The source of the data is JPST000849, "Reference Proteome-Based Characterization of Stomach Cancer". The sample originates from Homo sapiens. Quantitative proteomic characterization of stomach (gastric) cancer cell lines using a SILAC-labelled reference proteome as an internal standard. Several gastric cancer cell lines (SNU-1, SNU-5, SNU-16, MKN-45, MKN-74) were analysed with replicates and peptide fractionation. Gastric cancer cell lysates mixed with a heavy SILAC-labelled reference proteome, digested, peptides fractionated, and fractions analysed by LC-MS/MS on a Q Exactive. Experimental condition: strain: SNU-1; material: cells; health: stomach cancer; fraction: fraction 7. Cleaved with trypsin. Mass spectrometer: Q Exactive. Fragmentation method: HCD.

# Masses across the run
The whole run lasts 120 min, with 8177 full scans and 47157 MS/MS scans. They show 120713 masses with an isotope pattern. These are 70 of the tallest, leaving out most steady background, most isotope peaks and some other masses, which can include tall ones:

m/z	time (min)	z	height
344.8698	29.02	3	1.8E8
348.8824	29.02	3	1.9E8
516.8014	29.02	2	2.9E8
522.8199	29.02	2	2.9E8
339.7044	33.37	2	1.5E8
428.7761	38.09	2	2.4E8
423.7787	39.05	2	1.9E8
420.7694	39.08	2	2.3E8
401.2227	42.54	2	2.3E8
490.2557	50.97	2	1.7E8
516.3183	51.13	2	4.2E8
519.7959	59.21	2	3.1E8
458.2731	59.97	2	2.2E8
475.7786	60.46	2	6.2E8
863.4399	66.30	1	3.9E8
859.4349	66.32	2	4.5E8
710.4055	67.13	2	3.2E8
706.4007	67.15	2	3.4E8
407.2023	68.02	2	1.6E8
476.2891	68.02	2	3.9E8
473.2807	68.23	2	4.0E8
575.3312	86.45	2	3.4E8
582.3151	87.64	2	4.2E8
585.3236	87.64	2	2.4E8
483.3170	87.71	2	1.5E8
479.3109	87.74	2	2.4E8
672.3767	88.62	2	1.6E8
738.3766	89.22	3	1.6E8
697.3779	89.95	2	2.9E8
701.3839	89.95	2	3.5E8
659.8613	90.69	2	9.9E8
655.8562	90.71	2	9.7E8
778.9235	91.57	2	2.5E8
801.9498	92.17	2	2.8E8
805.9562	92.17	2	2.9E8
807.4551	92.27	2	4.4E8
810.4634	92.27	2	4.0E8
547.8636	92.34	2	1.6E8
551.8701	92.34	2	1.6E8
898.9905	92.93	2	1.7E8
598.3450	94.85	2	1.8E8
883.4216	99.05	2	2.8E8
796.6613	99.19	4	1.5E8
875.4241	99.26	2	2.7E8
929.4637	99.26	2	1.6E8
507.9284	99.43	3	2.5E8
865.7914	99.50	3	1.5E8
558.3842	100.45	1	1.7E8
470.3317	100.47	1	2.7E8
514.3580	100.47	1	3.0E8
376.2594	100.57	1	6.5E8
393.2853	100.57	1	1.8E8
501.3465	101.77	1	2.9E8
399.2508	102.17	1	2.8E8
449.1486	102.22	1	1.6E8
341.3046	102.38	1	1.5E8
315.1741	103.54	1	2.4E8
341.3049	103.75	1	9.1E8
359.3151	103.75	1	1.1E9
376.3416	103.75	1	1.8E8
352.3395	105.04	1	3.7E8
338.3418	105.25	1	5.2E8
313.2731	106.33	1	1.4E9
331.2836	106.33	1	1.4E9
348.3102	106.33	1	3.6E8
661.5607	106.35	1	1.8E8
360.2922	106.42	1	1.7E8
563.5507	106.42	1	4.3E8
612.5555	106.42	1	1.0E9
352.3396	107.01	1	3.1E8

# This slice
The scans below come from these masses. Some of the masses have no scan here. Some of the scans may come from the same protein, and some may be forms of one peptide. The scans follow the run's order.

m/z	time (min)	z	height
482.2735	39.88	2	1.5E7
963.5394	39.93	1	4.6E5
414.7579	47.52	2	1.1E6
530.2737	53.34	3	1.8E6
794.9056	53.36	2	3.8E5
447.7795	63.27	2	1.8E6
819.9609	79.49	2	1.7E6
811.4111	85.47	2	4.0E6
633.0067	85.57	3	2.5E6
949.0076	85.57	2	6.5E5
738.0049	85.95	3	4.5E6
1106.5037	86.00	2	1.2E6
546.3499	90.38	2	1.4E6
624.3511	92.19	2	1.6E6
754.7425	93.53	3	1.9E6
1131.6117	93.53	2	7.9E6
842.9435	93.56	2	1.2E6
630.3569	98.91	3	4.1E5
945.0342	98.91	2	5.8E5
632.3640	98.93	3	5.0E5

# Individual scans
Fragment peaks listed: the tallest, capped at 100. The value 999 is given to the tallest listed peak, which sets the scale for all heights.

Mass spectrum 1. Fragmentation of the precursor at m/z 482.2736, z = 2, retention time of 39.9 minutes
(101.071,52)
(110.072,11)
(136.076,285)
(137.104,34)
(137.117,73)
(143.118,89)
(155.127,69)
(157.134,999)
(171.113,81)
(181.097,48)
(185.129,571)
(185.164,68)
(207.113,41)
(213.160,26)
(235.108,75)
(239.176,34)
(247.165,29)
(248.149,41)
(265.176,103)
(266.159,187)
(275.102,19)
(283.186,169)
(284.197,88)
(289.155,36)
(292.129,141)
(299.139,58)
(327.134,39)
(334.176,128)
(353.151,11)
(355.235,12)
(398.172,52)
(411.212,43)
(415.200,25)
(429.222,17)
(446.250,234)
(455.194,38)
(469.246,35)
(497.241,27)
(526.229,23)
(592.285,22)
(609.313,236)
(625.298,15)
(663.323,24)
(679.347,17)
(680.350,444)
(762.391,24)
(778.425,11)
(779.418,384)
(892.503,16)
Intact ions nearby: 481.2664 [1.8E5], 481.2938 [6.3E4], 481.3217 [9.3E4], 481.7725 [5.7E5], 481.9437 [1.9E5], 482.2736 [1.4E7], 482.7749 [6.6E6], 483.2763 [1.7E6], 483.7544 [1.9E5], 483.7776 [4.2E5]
Match: ALVAYYQK(+8) (confident, 99%)
Protein: Small ribosomal subunit protein uS9 (RPS16, P62249)
What each peak is:
y1+: 155.127
y2+: 283.186
y3+: 446.250
y4+: 609.313
y5+: 680.350
y6+: 779.418
y7+: 892.503
b2+: 185.129
b3+: 284.197
b4+: 355.235
y1-H2O+: 137.117
y2-H2O+: 265.176
y2-NH3+: 266.159
y3-NH3+: 429.222
y4-NH3+: 592.285
y5-NH3+: 663.323
y6-NH3+: 762.391
a2+: 157.134
int. VA-CO: 143.118
int. VA: 171.113
int. LV-CO: 185.164
int. AY-CO: 207.113
int. LV: 213.160
int. AY: 235.108
int. YQ: 292.129
int. YY-CO: 299.139
int. YY: 327.134
int. VAY: 334.176
int. AYY: 398.172
int. YYQ: 455.194
int. VAYY: 497.241
int. AYYQ: 526.229
imm(Q): 101.071
imm(Y): 136.076

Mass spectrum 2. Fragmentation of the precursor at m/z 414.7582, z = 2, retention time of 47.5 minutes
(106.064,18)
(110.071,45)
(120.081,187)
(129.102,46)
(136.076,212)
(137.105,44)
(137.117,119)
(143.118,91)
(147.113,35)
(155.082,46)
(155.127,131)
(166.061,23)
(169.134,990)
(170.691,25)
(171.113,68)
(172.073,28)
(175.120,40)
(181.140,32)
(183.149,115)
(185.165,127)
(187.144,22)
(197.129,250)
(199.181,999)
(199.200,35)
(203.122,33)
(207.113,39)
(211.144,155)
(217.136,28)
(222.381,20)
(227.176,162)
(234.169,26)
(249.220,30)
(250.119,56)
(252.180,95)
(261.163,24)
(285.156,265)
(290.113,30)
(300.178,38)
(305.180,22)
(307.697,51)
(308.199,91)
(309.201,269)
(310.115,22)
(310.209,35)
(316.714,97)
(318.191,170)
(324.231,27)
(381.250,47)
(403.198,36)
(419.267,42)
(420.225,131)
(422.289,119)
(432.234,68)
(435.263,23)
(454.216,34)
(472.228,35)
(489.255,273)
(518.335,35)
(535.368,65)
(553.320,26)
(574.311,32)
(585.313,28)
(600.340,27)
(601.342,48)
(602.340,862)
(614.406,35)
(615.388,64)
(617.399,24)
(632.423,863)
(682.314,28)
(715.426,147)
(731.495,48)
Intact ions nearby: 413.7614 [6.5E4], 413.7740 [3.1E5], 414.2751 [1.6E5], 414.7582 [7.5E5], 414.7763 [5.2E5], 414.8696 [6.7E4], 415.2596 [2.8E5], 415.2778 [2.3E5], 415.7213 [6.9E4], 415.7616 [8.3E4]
Match: LILGNYK(+8) (confident, 99%)
Protein: Long-chain-fatty-acid--CoA ligase 4 (ACSL4, O60488)
What each peak is:
y1+: 155.127
y2+: 318.191
y3+: 432.234
y4+: 489.255
y5+: 602.340
y6+: 715.426
b2+: 227.176
y1-H2O+: 137.117
y2-H2O+: 300.178
y4-NH3+: 472.228
y5-NH3+: 585.313
a2+: 199.181
int. LGN: 285.156
imm(Y): 136.076

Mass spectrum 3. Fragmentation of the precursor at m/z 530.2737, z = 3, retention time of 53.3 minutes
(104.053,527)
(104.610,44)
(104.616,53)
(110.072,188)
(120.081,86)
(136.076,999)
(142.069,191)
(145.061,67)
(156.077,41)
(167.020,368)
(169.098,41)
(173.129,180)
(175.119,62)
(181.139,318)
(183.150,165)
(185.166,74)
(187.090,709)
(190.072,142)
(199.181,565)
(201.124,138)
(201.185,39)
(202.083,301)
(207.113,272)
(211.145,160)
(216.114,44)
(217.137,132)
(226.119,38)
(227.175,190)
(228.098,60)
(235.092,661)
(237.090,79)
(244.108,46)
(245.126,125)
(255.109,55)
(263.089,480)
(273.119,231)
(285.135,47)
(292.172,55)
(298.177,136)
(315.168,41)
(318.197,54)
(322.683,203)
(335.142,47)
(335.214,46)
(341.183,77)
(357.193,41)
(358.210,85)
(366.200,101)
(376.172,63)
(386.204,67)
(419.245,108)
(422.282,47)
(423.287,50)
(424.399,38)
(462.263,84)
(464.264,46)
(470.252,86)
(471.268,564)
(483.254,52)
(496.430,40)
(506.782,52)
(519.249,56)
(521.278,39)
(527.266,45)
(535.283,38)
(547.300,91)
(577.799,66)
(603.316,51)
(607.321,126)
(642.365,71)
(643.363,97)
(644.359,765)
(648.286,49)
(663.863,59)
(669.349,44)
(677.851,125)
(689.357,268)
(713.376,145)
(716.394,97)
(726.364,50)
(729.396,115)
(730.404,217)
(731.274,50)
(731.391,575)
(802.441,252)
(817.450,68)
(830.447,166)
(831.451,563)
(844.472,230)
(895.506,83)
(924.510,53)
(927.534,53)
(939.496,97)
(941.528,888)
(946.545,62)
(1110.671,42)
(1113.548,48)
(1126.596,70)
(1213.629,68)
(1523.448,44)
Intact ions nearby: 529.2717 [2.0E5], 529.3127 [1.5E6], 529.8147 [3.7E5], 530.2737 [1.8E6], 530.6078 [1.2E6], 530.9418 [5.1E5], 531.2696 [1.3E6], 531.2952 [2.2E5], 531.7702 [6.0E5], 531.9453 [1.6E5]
Match: MMLSGGAPLSPQTHR(+6) (confident, 99%)
Protein: Long-chain-fatty-acid--CoA ligase 4 (ACSL4, O60488)
What each peak is:
y1+: 181.139
y2+: 318.197
y3+: 419.245
y4+: 547.300
y5+: 644.359
y5++: 322.683
y6+: 731.391
y6++: 366.200
y7+: 844.472
y8+: 941.528
y8++: 471.268
y9++: 506.782
y11+: 1126.596
y12+: 1213.629
y12++: 607.321
y13++: 663.863
y14++: 729.396
b2+: 263.089
b3+: 376.172
b7+: 648.286
y3-H2O++: 201.124
y6-H2O+: 713.376
y6-H2O++: 357.193
y8-NH3+: 924.510
y8-H2O++: 462.263
a2+: 235.092
int. SG: 145.061
int. AP: 169.098
int. PL-CO: 183.150
int. SGG: 202.083
int. PL: 211.145
int. PQ: 226.119
int. SGGA: 273.119
int. PLS: 298.177
int. LSGG: 315.168
imm(M): 104.053
imm(H): 110.072

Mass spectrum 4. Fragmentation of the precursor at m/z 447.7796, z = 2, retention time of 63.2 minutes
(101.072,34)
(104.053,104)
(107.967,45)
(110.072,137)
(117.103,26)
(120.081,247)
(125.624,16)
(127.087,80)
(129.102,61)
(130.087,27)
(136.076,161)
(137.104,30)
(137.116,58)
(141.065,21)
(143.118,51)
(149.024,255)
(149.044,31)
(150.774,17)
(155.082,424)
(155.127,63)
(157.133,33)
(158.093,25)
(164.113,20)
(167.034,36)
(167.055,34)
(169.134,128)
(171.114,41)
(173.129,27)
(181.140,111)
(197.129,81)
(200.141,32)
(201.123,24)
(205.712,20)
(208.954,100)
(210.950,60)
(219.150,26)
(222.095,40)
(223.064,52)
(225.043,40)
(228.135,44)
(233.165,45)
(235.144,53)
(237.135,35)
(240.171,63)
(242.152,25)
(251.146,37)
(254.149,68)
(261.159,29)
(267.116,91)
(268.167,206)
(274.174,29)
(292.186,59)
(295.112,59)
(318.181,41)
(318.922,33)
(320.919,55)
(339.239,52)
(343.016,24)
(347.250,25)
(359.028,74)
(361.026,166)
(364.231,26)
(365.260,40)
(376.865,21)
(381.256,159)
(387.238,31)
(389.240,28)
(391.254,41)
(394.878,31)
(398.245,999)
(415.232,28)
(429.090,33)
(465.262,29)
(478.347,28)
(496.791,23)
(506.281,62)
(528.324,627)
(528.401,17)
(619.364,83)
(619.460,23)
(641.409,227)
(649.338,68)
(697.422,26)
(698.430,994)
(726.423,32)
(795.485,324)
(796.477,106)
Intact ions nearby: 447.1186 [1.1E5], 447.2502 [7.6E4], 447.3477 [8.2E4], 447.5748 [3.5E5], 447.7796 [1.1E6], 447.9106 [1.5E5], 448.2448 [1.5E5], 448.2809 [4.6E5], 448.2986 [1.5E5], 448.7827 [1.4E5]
Match: VPGIFISR(+6) (confident, 99%)
Protein: Partitioning defective 6 homolog beta (PARD6B, Q9BYG5) (or a close relative)
What each peak is:
y1+: 181.140
y3+: 381.256
y4+: 528.324
y5+: 641.409
y6+: 698.430
y7+: 795.485
y7++: 398.245
b2+: 197.129
b3+: 254.149
y1-NH3+: 164.113
y2-NH3+: 251.146
y3-NH3+: 364.231
y7-H2O++: 389.240
a2+: 169.134
int. PG-CO: 127.087
int. GI-CO: 143.118
int. PG: 155.082
int. GI: 171.114
int. IS-CO: 173.129
int. IS: 201.123
int. IF-CO: 233.165
int. IF: 261.159
int. PGI: 268.167
int. GIF: 318.181
int. PGIF: 415.232
imm(F): 120.081

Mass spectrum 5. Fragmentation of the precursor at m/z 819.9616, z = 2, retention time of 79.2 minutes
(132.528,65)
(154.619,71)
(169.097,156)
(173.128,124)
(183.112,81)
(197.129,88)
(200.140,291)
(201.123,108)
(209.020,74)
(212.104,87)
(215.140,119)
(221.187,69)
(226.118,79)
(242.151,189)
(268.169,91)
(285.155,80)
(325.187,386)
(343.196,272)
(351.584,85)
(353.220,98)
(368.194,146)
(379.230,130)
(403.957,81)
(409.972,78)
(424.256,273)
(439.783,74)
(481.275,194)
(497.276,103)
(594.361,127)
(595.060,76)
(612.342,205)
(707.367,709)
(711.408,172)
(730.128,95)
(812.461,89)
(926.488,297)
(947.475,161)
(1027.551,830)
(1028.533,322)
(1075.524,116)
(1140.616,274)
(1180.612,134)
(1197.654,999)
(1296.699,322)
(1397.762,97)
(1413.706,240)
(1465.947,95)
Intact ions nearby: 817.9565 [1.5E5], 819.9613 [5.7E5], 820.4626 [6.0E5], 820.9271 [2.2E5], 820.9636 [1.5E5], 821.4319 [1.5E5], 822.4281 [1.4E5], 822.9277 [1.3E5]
Match: GALTVGITNTVGSSISR(+6) (confident, 99%)
Protein: Glutamine--fructose-6-phosphate aminotransferase [isomerizing] 1 (GFPT1, Q06210)
What each peak is:
y2+: 268.169
y6+: 612.342
y7+: 711.408
y8+: 812.461
y9+: 926.488
y10+: 1027.551
y11+: 1140.616
y12+: 1197.654
y13+: 1296.699
y14+: 1397.762
b3+: 242.151
b4+: 343.196
y12-NH3+: 1180.612
b4-H2O+: 325.187
b5-H2O+: 424.256
b6-H2O+: 481.275
b7-H2O+: 594.361
int. TV-CO: 173.128
int. TV-H2O: 183.112
int. LT-H2O: 197.129
int. TV: 201.123
int. LT: 215.140

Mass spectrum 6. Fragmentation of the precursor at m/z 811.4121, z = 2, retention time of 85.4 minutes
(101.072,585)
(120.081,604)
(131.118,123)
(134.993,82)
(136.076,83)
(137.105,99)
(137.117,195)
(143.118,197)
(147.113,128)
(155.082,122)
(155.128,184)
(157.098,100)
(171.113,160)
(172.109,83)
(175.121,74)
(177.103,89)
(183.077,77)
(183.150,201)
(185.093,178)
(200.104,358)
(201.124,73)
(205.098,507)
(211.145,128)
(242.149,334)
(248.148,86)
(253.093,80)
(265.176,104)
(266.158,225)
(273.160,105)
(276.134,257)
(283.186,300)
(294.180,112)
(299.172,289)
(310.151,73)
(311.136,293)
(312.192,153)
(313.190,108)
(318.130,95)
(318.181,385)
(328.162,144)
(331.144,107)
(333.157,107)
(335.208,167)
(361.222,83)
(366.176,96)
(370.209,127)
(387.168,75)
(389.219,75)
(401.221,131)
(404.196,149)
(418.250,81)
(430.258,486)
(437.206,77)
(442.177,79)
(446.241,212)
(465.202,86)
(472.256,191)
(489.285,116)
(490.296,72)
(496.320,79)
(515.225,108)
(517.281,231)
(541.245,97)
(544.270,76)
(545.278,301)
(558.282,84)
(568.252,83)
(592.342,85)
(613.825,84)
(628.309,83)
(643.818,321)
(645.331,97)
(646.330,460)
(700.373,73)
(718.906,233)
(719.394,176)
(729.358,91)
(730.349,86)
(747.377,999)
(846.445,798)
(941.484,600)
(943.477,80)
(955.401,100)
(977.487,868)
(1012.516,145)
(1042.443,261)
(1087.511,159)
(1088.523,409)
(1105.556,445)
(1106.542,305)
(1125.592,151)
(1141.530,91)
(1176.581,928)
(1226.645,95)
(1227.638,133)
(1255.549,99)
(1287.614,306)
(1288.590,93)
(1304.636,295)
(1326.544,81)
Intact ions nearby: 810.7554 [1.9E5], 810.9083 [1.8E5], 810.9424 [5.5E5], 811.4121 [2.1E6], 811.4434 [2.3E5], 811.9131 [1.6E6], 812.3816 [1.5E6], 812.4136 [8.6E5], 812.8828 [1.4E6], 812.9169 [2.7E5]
Match: FGIQAQMVTTDFQK(+8) (confident, 99%)
Protein: Proteasome subunit beta type-3 (PSMB3, P49720)
What each peak is:
y1+: 155.128
y2+: 283.186
y3+: 430.258
y4+: 545.278
y5+: 646.330
y6+: 747.377
y7+: 846.445
y8+: 977.487
y9+: 1105.556
y10+: 1176.581
y11+: 1304.636
b2+: 205.098
b3+: 318.181
b4+: 446.241
b5+: 517.281
b6+: 645.331
y1-H2O+: 137.117
y2-H2O+: 265.176
y2-NH3+: 266.158
y6-H2O+: 729.358
y6-NH3+: 730.349
y9-NH3+: 1088.523
y9-H2O++: 544.270
y11-NH3+: 1287.614
y11-H2O++: 643.818
b6-NH3+: 628.309
a2+: 177.103
a5+: 489.285
int. GI-CO: 143.118
int. GI: 171.113
int. QA-CO: 172.109
int. QA: 200.104
int. VT: 201.124
int. IQ: 242.149
int. FQ: 276.134
int. GIQ: 299.172
int. IQA: 313.190
int. TTD: 318.130
int. QAQ: 328.162
int. AQM: 331.144
int. GIQA: 370.209
int. TTDF: 465.202
imm(Q): 101.072
imm(F): 120.081

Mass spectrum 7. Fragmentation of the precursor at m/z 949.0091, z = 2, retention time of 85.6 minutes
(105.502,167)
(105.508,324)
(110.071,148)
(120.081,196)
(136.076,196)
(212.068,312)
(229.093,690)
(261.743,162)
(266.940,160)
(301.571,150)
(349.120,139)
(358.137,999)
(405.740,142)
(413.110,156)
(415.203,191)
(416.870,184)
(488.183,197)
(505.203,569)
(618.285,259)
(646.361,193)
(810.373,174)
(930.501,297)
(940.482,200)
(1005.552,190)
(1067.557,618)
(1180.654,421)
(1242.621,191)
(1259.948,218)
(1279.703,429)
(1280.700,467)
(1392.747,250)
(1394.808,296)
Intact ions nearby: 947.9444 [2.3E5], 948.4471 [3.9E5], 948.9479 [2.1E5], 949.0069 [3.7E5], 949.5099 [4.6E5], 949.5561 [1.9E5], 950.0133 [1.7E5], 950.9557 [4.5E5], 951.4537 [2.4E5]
Match: NNEFIVIHNGIITNYK(+8) (confident, 99%)
Protein: Glutamine--fructose-6-phosphate aminotransferase [isomerizing] 1 (GFPT1, Q06210)
What each peak is:
y5+: 646.361
y8+: 930.501
y9+: 1067.557
y10+: 1180.654
y11+: 1279.703
b2+: 229.093
b3+: 358.137
b4+: 505.203
b5+: 618.285
y3-NH3+: 415.203
b2-NH3+: 212.068
b4-NH3+: 488.183
parent-NH3++: 940.482
imm(H): 110.071
imm(F): 120.081
imm(Y): 136.076
y11+ M+1: 1280.700

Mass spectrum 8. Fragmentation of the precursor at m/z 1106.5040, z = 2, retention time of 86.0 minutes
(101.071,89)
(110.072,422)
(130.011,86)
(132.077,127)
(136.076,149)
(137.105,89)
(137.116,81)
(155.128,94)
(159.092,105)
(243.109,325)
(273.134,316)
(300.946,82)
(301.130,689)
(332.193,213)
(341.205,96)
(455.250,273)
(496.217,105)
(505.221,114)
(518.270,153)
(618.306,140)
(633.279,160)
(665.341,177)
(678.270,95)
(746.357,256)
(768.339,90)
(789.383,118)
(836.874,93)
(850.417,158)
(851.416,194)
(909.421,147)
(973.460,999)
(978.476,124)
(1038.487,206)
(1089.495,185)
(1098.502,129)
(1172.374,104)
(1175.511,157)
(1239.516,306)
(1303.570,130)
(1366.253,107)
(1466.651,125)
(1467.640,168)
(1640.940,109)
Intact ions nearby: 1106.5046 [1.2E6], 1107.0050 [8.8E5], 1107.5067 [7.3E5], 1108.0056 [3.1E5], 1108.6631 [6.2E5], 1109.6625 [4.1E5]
Match: HYGFQLYQSDPSGNYGGWK(+8) (confident, 99%)
Protein: Proteasome subunit alpha type-4 (PSMA4, P25789)
What each peak is:
y1+: 155.128
y2+: 341.205
y4+: 455.250
y5+: 618.306
y7+: 789.383
y9+: 973.460
y11+: 1175.511
y12+: 1303.570
y13+: 1466.651
b2+: 301.130
b4+: 505.221
b5+: 633.279
b6+: 746.357
b7+: 909.421
y1-H2O+: 137.116
a2+: 273.134
int. YGFQ: 496.217
imm(Q): 101.071
imm(H): 110.072
imm(Y): 136.076
imm(W): 159.092

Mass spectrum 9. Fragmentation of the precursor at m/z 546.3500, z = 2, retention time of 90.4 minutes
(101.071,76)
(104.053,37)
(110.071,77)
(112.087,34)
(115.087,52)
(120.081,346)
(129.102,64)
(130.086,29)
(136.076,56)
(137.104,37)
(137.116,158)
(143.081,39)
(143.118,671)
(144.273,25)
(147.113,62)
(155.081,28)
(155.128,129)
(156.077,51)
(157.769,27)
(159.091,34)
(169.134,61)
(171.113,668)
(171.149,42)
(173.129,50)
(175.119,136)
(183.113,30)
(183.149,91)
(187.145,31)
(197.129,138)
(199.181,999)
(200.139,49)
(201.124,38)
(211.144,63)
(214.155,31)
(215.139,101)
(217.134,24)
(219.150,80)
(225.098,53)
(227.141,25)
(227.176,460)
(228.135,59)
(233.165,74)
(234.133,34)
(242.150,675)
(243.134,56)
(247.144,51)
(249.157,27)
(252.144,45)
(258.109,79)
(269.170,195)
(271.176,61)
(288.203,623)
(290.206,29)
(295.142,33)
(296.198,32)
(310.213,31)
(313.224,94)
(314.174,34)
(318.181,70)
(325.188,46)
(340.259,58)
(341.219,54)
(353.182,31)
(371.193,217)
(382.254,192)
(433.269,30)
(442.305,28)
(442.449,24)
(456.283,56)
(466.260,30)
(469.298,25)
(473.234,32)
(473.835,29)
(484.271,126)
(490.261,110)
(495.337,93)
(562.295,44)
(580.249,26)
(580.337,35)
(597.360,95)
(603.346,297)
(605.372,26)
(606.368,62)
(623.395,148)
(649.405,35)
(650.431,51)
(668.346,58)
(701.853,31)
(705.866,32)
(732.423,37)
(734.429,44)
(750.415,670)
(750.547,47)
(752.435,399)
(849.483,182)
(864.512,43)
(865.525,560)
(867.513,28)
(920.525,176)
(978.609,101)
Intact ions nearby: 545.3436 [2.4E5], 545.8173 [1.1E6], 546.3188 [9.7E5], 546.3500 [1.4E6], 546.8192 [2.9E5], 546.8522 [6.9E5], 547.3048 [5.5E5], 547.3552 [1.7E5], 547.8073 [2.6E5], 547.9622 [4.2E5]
Match: LLLEQILNK(+8) (confident, 99%)
Protein: Origin recognition complex subunit 5 (ORC5, O43913)
What each peak is:
y1+: 155.128
y2+: 269.170
y3+: 382.254
y4+: 495.337
y5+: 623.395
y6+: 752.435
y7+: 865.525
y7++: 433.269
y8+: 978.609
b2+: 227.176
b3+: 340.259
b4+: 469.298
b5+: 597.360
y1-H2O+: 137.116
y2-NH3+: 252.144
y5-NH3+: 606.368
y6-H2O+: 734.429
b5-NH3+: 580.337
a2+: 199.181
int. ILN: 341.219
int. LEQ-H2O: 353.182
int. LEQ: 371.193
imm(Q): 101.071

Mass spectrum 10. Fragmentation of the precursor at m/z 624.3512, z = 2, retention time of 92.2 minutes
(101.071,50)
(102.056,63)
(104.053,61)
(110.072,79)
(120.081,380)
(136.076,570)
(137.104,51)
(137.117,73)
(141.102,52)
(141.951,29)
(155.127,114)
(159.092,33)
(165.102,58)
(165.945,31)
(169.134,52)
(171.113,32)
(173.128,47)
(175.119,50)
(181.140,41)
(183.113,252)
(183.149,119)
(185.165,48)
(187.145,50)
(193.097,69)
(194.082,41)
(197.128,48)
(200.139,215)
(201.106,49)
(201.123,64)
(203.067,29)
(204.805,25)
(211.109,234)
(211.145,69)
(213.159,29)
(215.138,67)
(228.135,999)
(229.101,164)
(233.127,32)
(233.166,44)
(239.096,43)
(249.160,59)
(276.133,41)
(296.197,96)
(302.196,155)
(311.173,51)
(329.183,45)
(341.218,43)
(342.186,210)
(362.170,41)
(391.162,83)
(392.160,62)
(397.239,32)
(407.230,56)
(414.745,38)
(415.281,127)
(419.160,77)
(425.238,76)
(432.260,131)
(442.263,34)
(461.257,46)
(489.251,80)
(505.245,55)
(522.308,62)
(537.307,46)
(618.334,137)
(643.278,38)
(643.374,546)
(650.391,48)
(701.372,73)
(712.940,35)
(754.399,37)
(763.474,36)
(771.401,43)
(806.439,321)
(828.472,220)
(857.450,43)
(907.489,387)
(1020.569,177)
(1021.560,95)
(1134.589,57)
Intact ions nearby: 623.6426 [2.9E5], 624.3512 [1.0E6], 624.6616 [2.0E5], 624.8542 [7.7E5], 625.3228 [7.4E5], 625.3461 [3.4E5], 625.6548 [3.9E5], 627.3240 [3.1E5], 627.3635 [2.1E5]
Match: LNITYPMLFK(+8) (confident, 99%)
Protein: Ubiquitin recognition factor in ER-associated degradation protein 1 (UFD1, Q92890)
What each peak is:
y1+: 155.127
y2+: 302.196
y3+: 415.281
y5+: 643.374
y6+: 806.439
y7+: 907.489
y8+: 1020.569
b2+: 228.135
b3+: 341.218
b4+: 442.263
y1-H2O+: 137.117
b2-NH3+: 211.109
b4-NH3+: 425.238
a2+: 200.139
int. IT-CO: 187.145
int. IT-H2O: 197.128
int. PM-CO: 201.106
int. IT: 215.138
int. PM: 229.101
int. NIT-H2O: 311.173
int. NIT: 329.183
int. PML: 342.186
int. TYP: 362.170
int. PMLF: 489.251
imm(M): 104.053
imm(F): 120.081
imm(Y): 136.076

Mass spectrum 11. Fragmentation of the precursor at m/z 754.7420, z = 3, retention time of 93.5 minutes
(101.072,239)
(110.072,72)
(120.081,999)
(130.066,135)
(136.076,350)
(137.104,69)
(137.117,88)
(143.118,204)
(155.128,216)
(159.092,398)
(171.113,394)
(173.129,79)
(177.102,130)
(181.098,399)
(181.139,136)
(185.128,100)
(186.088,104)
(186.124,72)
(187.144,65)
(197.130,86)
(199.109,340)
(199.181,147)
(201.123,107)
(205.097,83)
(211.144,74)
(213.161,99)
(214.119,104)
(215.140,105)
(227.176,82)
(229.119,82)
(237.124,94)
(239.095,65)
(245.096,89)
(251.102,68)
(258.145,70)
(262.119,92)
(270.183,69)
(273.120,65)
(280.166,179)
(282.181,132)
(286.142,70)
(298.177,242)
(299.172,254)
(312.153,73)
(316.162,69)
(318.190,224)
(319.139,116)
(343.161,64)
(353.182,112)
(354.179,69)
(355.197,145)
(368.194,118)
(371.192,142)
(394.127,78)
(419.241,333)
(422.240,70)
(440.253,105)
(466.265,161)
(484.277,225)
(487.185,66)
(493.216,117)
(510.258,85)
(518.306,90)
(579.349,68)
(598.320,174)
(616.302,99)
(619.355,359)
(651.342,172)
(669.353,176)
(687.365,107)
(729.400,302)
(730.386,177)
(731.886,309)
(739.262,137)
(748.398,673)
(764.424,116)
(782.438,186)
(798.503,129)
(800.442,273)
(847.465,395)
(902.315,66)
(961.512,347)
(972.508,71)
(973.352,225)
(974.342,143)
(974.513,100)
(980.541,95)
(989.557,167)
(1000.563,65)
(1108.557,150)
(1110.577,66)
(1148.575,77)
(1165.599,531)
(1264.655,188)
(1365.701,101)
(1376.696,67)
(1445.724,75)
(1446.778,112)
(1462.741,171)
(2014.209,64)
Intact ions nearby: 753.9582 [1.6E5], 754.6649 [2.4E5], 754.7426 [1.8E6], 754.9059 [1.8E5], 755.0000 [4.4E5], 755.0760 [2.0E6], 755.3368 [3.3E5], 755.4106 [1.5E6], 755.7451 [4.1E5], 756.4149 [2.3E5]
Match: LGQSVTTIPTVGFNVETVTYK(+8) (confident, 99%)
Protein: ADP-ribosylation factor 6 (ARF6, P62330)
What each peak is:
y1+: 155.128
y2+: 318.190
y3+: 419.241
y4+: 518.306
y5+: 619.355
y6+: 748.398
y7+: 847.465
y8+: 961.512
y9+: 1108.557
y10+: 1165.599
y11+: 1264.655
y12+: 1365.701
y13++: 731.886
b2+: 171.113
b3+: 299.172
b7+: 687.365
b8+: 800.442
y1-H2O+: 137.117
y6-H2O+: 730.386
y10-NH3+: 1148.575
y13-NH3+: 1445.724
b4-H2O+: 368.194
b7-H2O+: 669.353
b8-H2O+: 782.438
b10-H2O+: 980.541
a2+: 143.118
int. VT-CO: 173.129
int. GF-CO: 177.102
int. PT-H2O: 181.098
int. GQ: 186.088
int. NV-CO: 186.124
int. TI-CO: 187.144
int. TI-H2O: 197.130
int. PT: 199.109
int. VT: 201.123
int. GF: 205.097
int. IP: 211.144
int. NV: 214.119
int. TI: 215.140
int. VE: 229.119
int. TVG: 258.145
int. FN: 262.119
int. GQS: 273.120
int. PTV-H2O: 280.166
int. PTV: 298.177
int. GFN: 319.139
int. NVE: 343.161
int. PTVG: 355.197
imm(Q): 101.072
imm(F): 120.081
imm(Y): 136.076

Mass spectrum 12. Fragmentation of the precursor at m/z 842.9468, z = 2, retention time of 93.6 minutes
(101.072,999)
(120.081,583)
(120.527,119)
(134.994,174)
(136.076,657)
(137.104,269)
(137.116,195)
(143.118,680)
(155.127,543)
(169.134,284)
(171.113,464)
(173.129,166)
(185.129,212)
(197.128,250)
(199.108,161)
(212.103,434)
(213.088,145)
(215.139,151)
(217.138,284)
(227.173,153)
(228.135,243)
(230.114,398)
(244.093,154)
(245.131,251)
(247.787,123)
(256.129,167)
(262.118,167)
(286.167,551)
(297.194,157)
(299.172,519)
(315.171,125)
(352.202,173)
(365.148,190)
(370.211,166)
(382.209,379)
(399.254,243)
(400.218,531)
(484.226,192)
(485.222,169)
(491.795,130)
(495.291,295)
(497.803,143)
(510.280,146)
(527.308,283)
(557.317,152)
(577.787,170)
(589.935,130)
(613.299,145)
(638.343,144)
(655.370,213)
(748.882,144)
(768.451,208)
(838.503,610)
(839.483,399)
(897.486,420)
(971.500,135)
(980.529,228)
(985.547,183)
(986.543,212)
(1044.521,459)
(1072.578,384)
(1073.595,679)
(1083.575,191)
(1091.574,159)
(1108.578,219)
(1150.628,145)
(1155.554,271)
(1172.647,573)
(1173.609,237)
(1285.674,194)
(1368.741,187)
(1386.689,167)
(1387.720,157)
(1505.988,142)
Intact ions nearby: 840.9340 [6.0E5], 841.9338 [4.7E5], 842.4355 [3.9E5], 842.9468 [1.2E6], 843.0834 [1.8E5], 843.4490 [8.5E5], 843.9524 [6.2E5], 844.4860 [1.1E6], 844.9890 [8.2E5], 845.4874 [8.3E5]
Match: AVQTLQM(ox)ELQQIMK(+8) (confident, 99%)
Protein: Glutamine--fructose-6-phosphate aminotransferase [isomerizing] 1 (GFPT1, Q06210)
What each peak is:
y1+: 155.127
y2+: 286.167
y3+: 399.254
y4+: 527.308
y5+: 655.370
y6+: 768.451
y7+: 897.486
y8+: 1044.521
y10+: 1285.674
b2+: 171.113
b3+: 299.172
b4+: 400.218
y1-H2O+: 137.116
y4-NH3+: 510.280
y5-NH3+: 638.343
y8-CH4SO+: 980.529
y9-NH3+: 1155.554
y9-H2O++: 577.787
y12-H2O++: 748.882
b4-H2O+: 382.209
b5-H2O+: 495.291
a2+: 143.118
int. LQQ: 370.211
imm(Q): 101.072

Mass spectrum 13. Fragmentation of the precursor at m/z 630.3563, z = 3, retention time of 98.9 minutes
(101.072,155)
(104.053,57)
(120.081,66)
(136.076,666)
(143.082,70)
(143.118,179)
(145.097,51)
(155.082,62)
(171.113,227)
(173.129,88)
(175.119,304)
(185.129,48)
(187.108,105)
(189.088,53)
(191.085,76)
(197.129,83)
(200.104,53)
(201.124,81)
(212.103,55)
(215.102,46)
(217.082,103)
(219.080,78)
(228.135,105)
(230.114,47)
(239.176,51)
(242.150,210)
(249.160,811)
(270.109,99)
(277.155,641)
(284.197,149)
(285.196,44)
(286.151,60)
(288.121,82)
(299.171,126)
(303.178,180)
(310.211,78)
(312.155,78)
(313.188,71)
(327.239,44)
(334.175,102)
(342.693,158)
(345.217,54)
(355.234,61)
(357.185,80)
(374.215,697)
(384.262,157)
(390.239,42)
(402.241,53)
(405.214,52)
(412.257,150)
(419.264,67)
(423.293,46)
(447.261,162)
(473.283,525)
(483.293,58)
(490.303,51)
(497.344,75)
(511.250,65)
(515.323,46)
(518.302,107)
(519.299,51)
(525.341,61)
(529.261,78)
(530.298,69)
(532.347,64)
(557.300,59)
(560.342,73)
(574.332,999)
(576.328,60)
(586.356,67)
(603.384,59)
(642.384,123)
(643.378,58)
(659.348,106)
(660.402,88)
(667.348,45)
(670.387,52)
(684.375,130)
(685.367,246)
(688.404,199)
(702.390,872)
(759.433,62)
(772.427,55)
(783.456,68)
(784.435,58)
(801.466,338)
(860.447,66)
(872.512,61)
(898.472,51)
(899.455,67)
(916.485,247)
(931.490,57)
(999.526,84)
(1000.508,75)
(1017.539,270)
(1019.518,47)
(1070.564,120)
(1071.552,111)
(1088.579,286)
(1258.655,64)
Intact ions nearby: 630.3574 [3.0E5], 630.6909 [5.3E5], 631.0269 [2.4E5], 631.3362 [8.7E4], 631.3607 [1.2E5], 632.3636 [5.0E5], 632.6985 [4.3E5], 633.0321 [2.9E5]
Match: LYIGLAGLATDVQTVAQR (confident, 99%)
Protein: Proteasome subunit beta type-3 (PSMB3, P49720)
What each peak is:
y1+: 175.119
y2+: 303.178
y3+: 374.215
y4+: 473.283
y5+: 574.332
y6+: 702.390
y7+: 801.466
y8+: 916.485
y9+: 1017.539
b2+: 277.155
b3+: 390.239
b4+: 447.261
b5+: 560.342
b7+: 688.404
y2-NH3+: 286.151
y3-NH3+: 357.185
y5-NH3+: 557.300
y6-H2O+: 684.375
y6-NH3+: 685.367
y6-H2O++: 342.693
y7-H2O+: 783.456
y7-NH3+: 784.435
y8-H2O+: 898.472
y8-NH3+: 899.455
y9-H2O+: 999.526
y9-NH3+: 1000.508
y10-H2O+: 1070.564
y10-NH3+: 1071.552
b7-H2O+: 670.387
a2+: 249.160
a4+: 419.264
a5+: 532.347
int. IG-CO: 143.118
int. IG: 171.113
int. TV-CO: 173.129
int. LA: 185.129
int. DV-CO: 187.108
int. TD-CO: 189.088
int. AQ: 200.104
int. TV: 201.124
int. QT-H2O: 212.103
int. DV: 215.102
int. TD: 217.082
int. VQ: 228.135
int. QT: 230.114
int. GLA: 242.150
int. ATD-H2O: 270.109
int. IGL: 284.197
int. ATD: 288.121
int. VAQ: 299.171
int. AGLA: 313.188
int. YIG: 334.175
int. IGLA: 355.234
imm(Q): 101.072
imm(Y): 136.076

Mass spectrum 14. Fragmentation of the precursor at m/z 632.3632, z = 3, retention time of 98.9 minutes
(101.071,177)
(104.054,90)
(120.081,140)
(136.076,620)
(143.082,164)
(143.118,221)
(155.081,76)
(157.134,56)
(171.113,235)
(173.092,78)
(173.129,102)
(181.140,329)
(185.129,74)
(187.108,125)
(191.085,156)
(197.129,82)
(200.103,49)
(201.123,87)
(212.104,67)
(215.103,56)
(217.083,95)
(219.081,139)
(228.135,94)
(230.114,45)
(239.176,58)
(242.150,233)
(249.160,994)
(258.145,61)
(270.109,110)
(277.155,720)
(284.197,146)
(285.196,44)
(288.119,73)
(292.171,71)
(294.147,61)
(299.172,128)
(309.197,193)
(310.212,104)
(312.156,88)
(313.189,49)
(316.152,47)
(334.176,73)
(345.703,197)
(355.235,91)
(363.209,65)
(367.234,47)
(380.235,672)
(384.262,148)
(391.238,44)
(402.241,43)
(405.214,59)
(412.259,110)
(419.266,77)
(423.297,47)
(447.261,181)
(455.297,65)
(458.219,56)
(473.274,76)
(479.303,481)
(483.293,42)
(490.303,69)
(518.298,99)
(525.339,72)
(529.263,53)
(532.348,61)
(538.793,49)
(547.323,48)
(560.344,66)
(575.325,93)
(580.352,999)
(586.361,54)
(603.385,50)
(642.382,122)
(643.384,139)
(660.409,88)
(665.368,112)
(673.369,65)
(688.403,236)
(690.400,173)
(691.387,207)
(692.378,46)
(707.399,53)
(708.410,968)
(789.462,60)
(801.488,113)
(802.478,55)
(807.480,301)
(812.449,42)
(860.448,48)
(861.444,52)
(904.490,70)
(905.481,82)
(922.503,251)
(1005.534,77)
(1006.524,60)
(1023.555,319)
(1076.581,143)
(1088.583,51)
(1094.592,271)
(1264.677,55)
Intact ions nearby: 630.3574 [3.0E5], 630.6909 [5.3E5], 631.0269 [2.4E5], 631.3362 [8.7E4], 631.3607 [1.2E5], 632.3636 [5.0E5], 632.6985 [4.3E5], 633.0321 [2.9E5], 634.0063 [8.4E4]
Against scan 13, the neutral mass is about 6.02 Da heavier. The peaks in common include scan 13's b2+, b4+, b5+ and b7+. Shifted by that mass: that scan's y1+ to 181.140, y2+ to 309.197, y3+ to 380.235, y4+ to 479.303, y5+ to 580.352.
Match: LYIGLAGLATDVQTVAQR(+6) (confident, 99%)
Protein: Proteasome subunit beta type-3 (PSMB3, P49720)
What each peak is:
y1+: 181.140
y2+: 309.197
y3+: 380.235
y4+: 479.303
y5+: 580.352
y6+: 708.410
y7+: 807.480
y8+: 922.503
y9+: 1023.555
y10+: 1094.592
b2+: 277.155
b4+: 447.261
b5+: 560.344
b7+: 688.403
b8+: 801.488
y2-NH3+: 292.171
y3-NH3+: 363.209
y6-H2O+: 690.400
y6-NH3+: 691.387
y6-H2O++: 345.703
y7-H2O+: 789.462
y8-H2O+: 904.490
y8-NH3+: 905.481
y9-H2O+: 1005.534
y9-NH3+: 1006.524
y10-H2O+: 1076.581
y10-H2O++: 538.793
a2+: 249.160
a4+: 419.266
a5+: 532.348
a7+: 660.409
int. IG-CO: 143.118
int. AT-H2O: 155.081
int. LA-CO: 157.134
int. IG: 171.113
int. AT: 173.092
int. TV-CO: 173.129
int. LA: 185.129
int. DV-CO: 187.108
int. AQ: 200.103
int. TV: 201.123
int. QT-H2O: 212.104
int. DV: 215.103
int. TD: 217.083
int. VQ: 228.135
int. QT: 230.114
int. GLA: 242.150
int. ATD-H2O: 270.109
int. IGL: 284.197
int. ATD: 288.119
int. VAQ: 299.172
int. AGLA: 313.189
int. TDV: 316.152
int. YIG: 334.176
int. IGLA: 355.235
imm(Q): 101.071
imm(Y): 136.076

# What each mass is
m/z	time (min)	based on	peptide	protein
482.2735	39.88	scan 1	ALVAYYQK(+8)	RPS16
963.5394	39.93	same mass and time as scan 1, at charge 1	ALVAYYQK(+8)	RPS16
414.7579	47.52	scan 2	LILGNYK(+8)	ACSL4
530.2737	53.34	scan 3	MMLSGGAPLSPQTHR(+6)	ACSL4
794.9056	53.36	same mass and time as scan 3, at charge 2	MMLSGGAPLSPQTHR(+6)	ACSL4
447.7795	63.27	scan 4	VPGIFISR(+6)	PARD6B (or a close relative)
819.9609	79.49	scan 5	GALTVGITNTVGSSISR(+6)	GFPT1
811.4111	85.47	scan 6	FGIQAQMVTTDFQK(+8)	PSMB3
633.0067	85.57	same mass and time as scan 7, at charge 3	NNEFIVIHNGIITNYK(+8)	GFPT1
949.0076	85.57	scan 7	NNEFIVIHNGIITNYK(+8)	GFPT1
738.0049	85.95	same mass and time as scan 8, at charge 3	HYGFQLYQSDPSGNYGGWK(+8)	PSMA4
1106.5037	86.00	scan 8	HYGFQLYQSDPSGNYGGWK(+8)	PSMA4
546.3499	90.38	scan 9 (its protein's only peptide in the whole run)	LLLEQILNK(+8)	ORC5 (rests on one peptide)
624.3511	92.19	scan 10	LNITYPMLFK(+8)	UFD1
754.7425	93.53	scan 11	LGQSVTTIPTVGFNVETVTYK(+8)	ARF6
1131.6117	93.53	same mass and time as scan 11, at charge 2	LGQSVTTIPTVGFNVETVTYK(+8)	ARF6
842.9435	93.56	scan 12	AVQTLQM(ox)ELQQIMK(+8)	GFPT1
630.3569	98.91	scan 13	LYIGLAGLATDVQTVAQR	PSMB3
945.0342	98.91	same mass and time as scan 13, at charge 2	LYIGLAGLATDVQTVAQR	PSMB3
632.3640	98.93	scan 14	LYIGLAGLATDVQTVAQR(+6)	PSMB3

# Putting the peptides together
- Scans 2 and 3: 2 peptides of Long-chain-fatty-acid--CoA ligase 4 (ACSL4, O60488). These scans cover residues 118-124 and 438-452 of its 711 residues.
- Scans 5, 7 and 12: 3 peptides of Glutamine--fructose-6-phosphate aminotransferase [isomerizing] 1 (GFPT1, Q06210). These scans cover residues 115-130, 323-336 and 458-474 of its 699 residues.
- Scans 6, 13 and 14: 2 peptides of Proteasome subunit beta type-3 (PSMB3, P49720). These scans cover residues 28-41 and 49-66 of its 205 residues.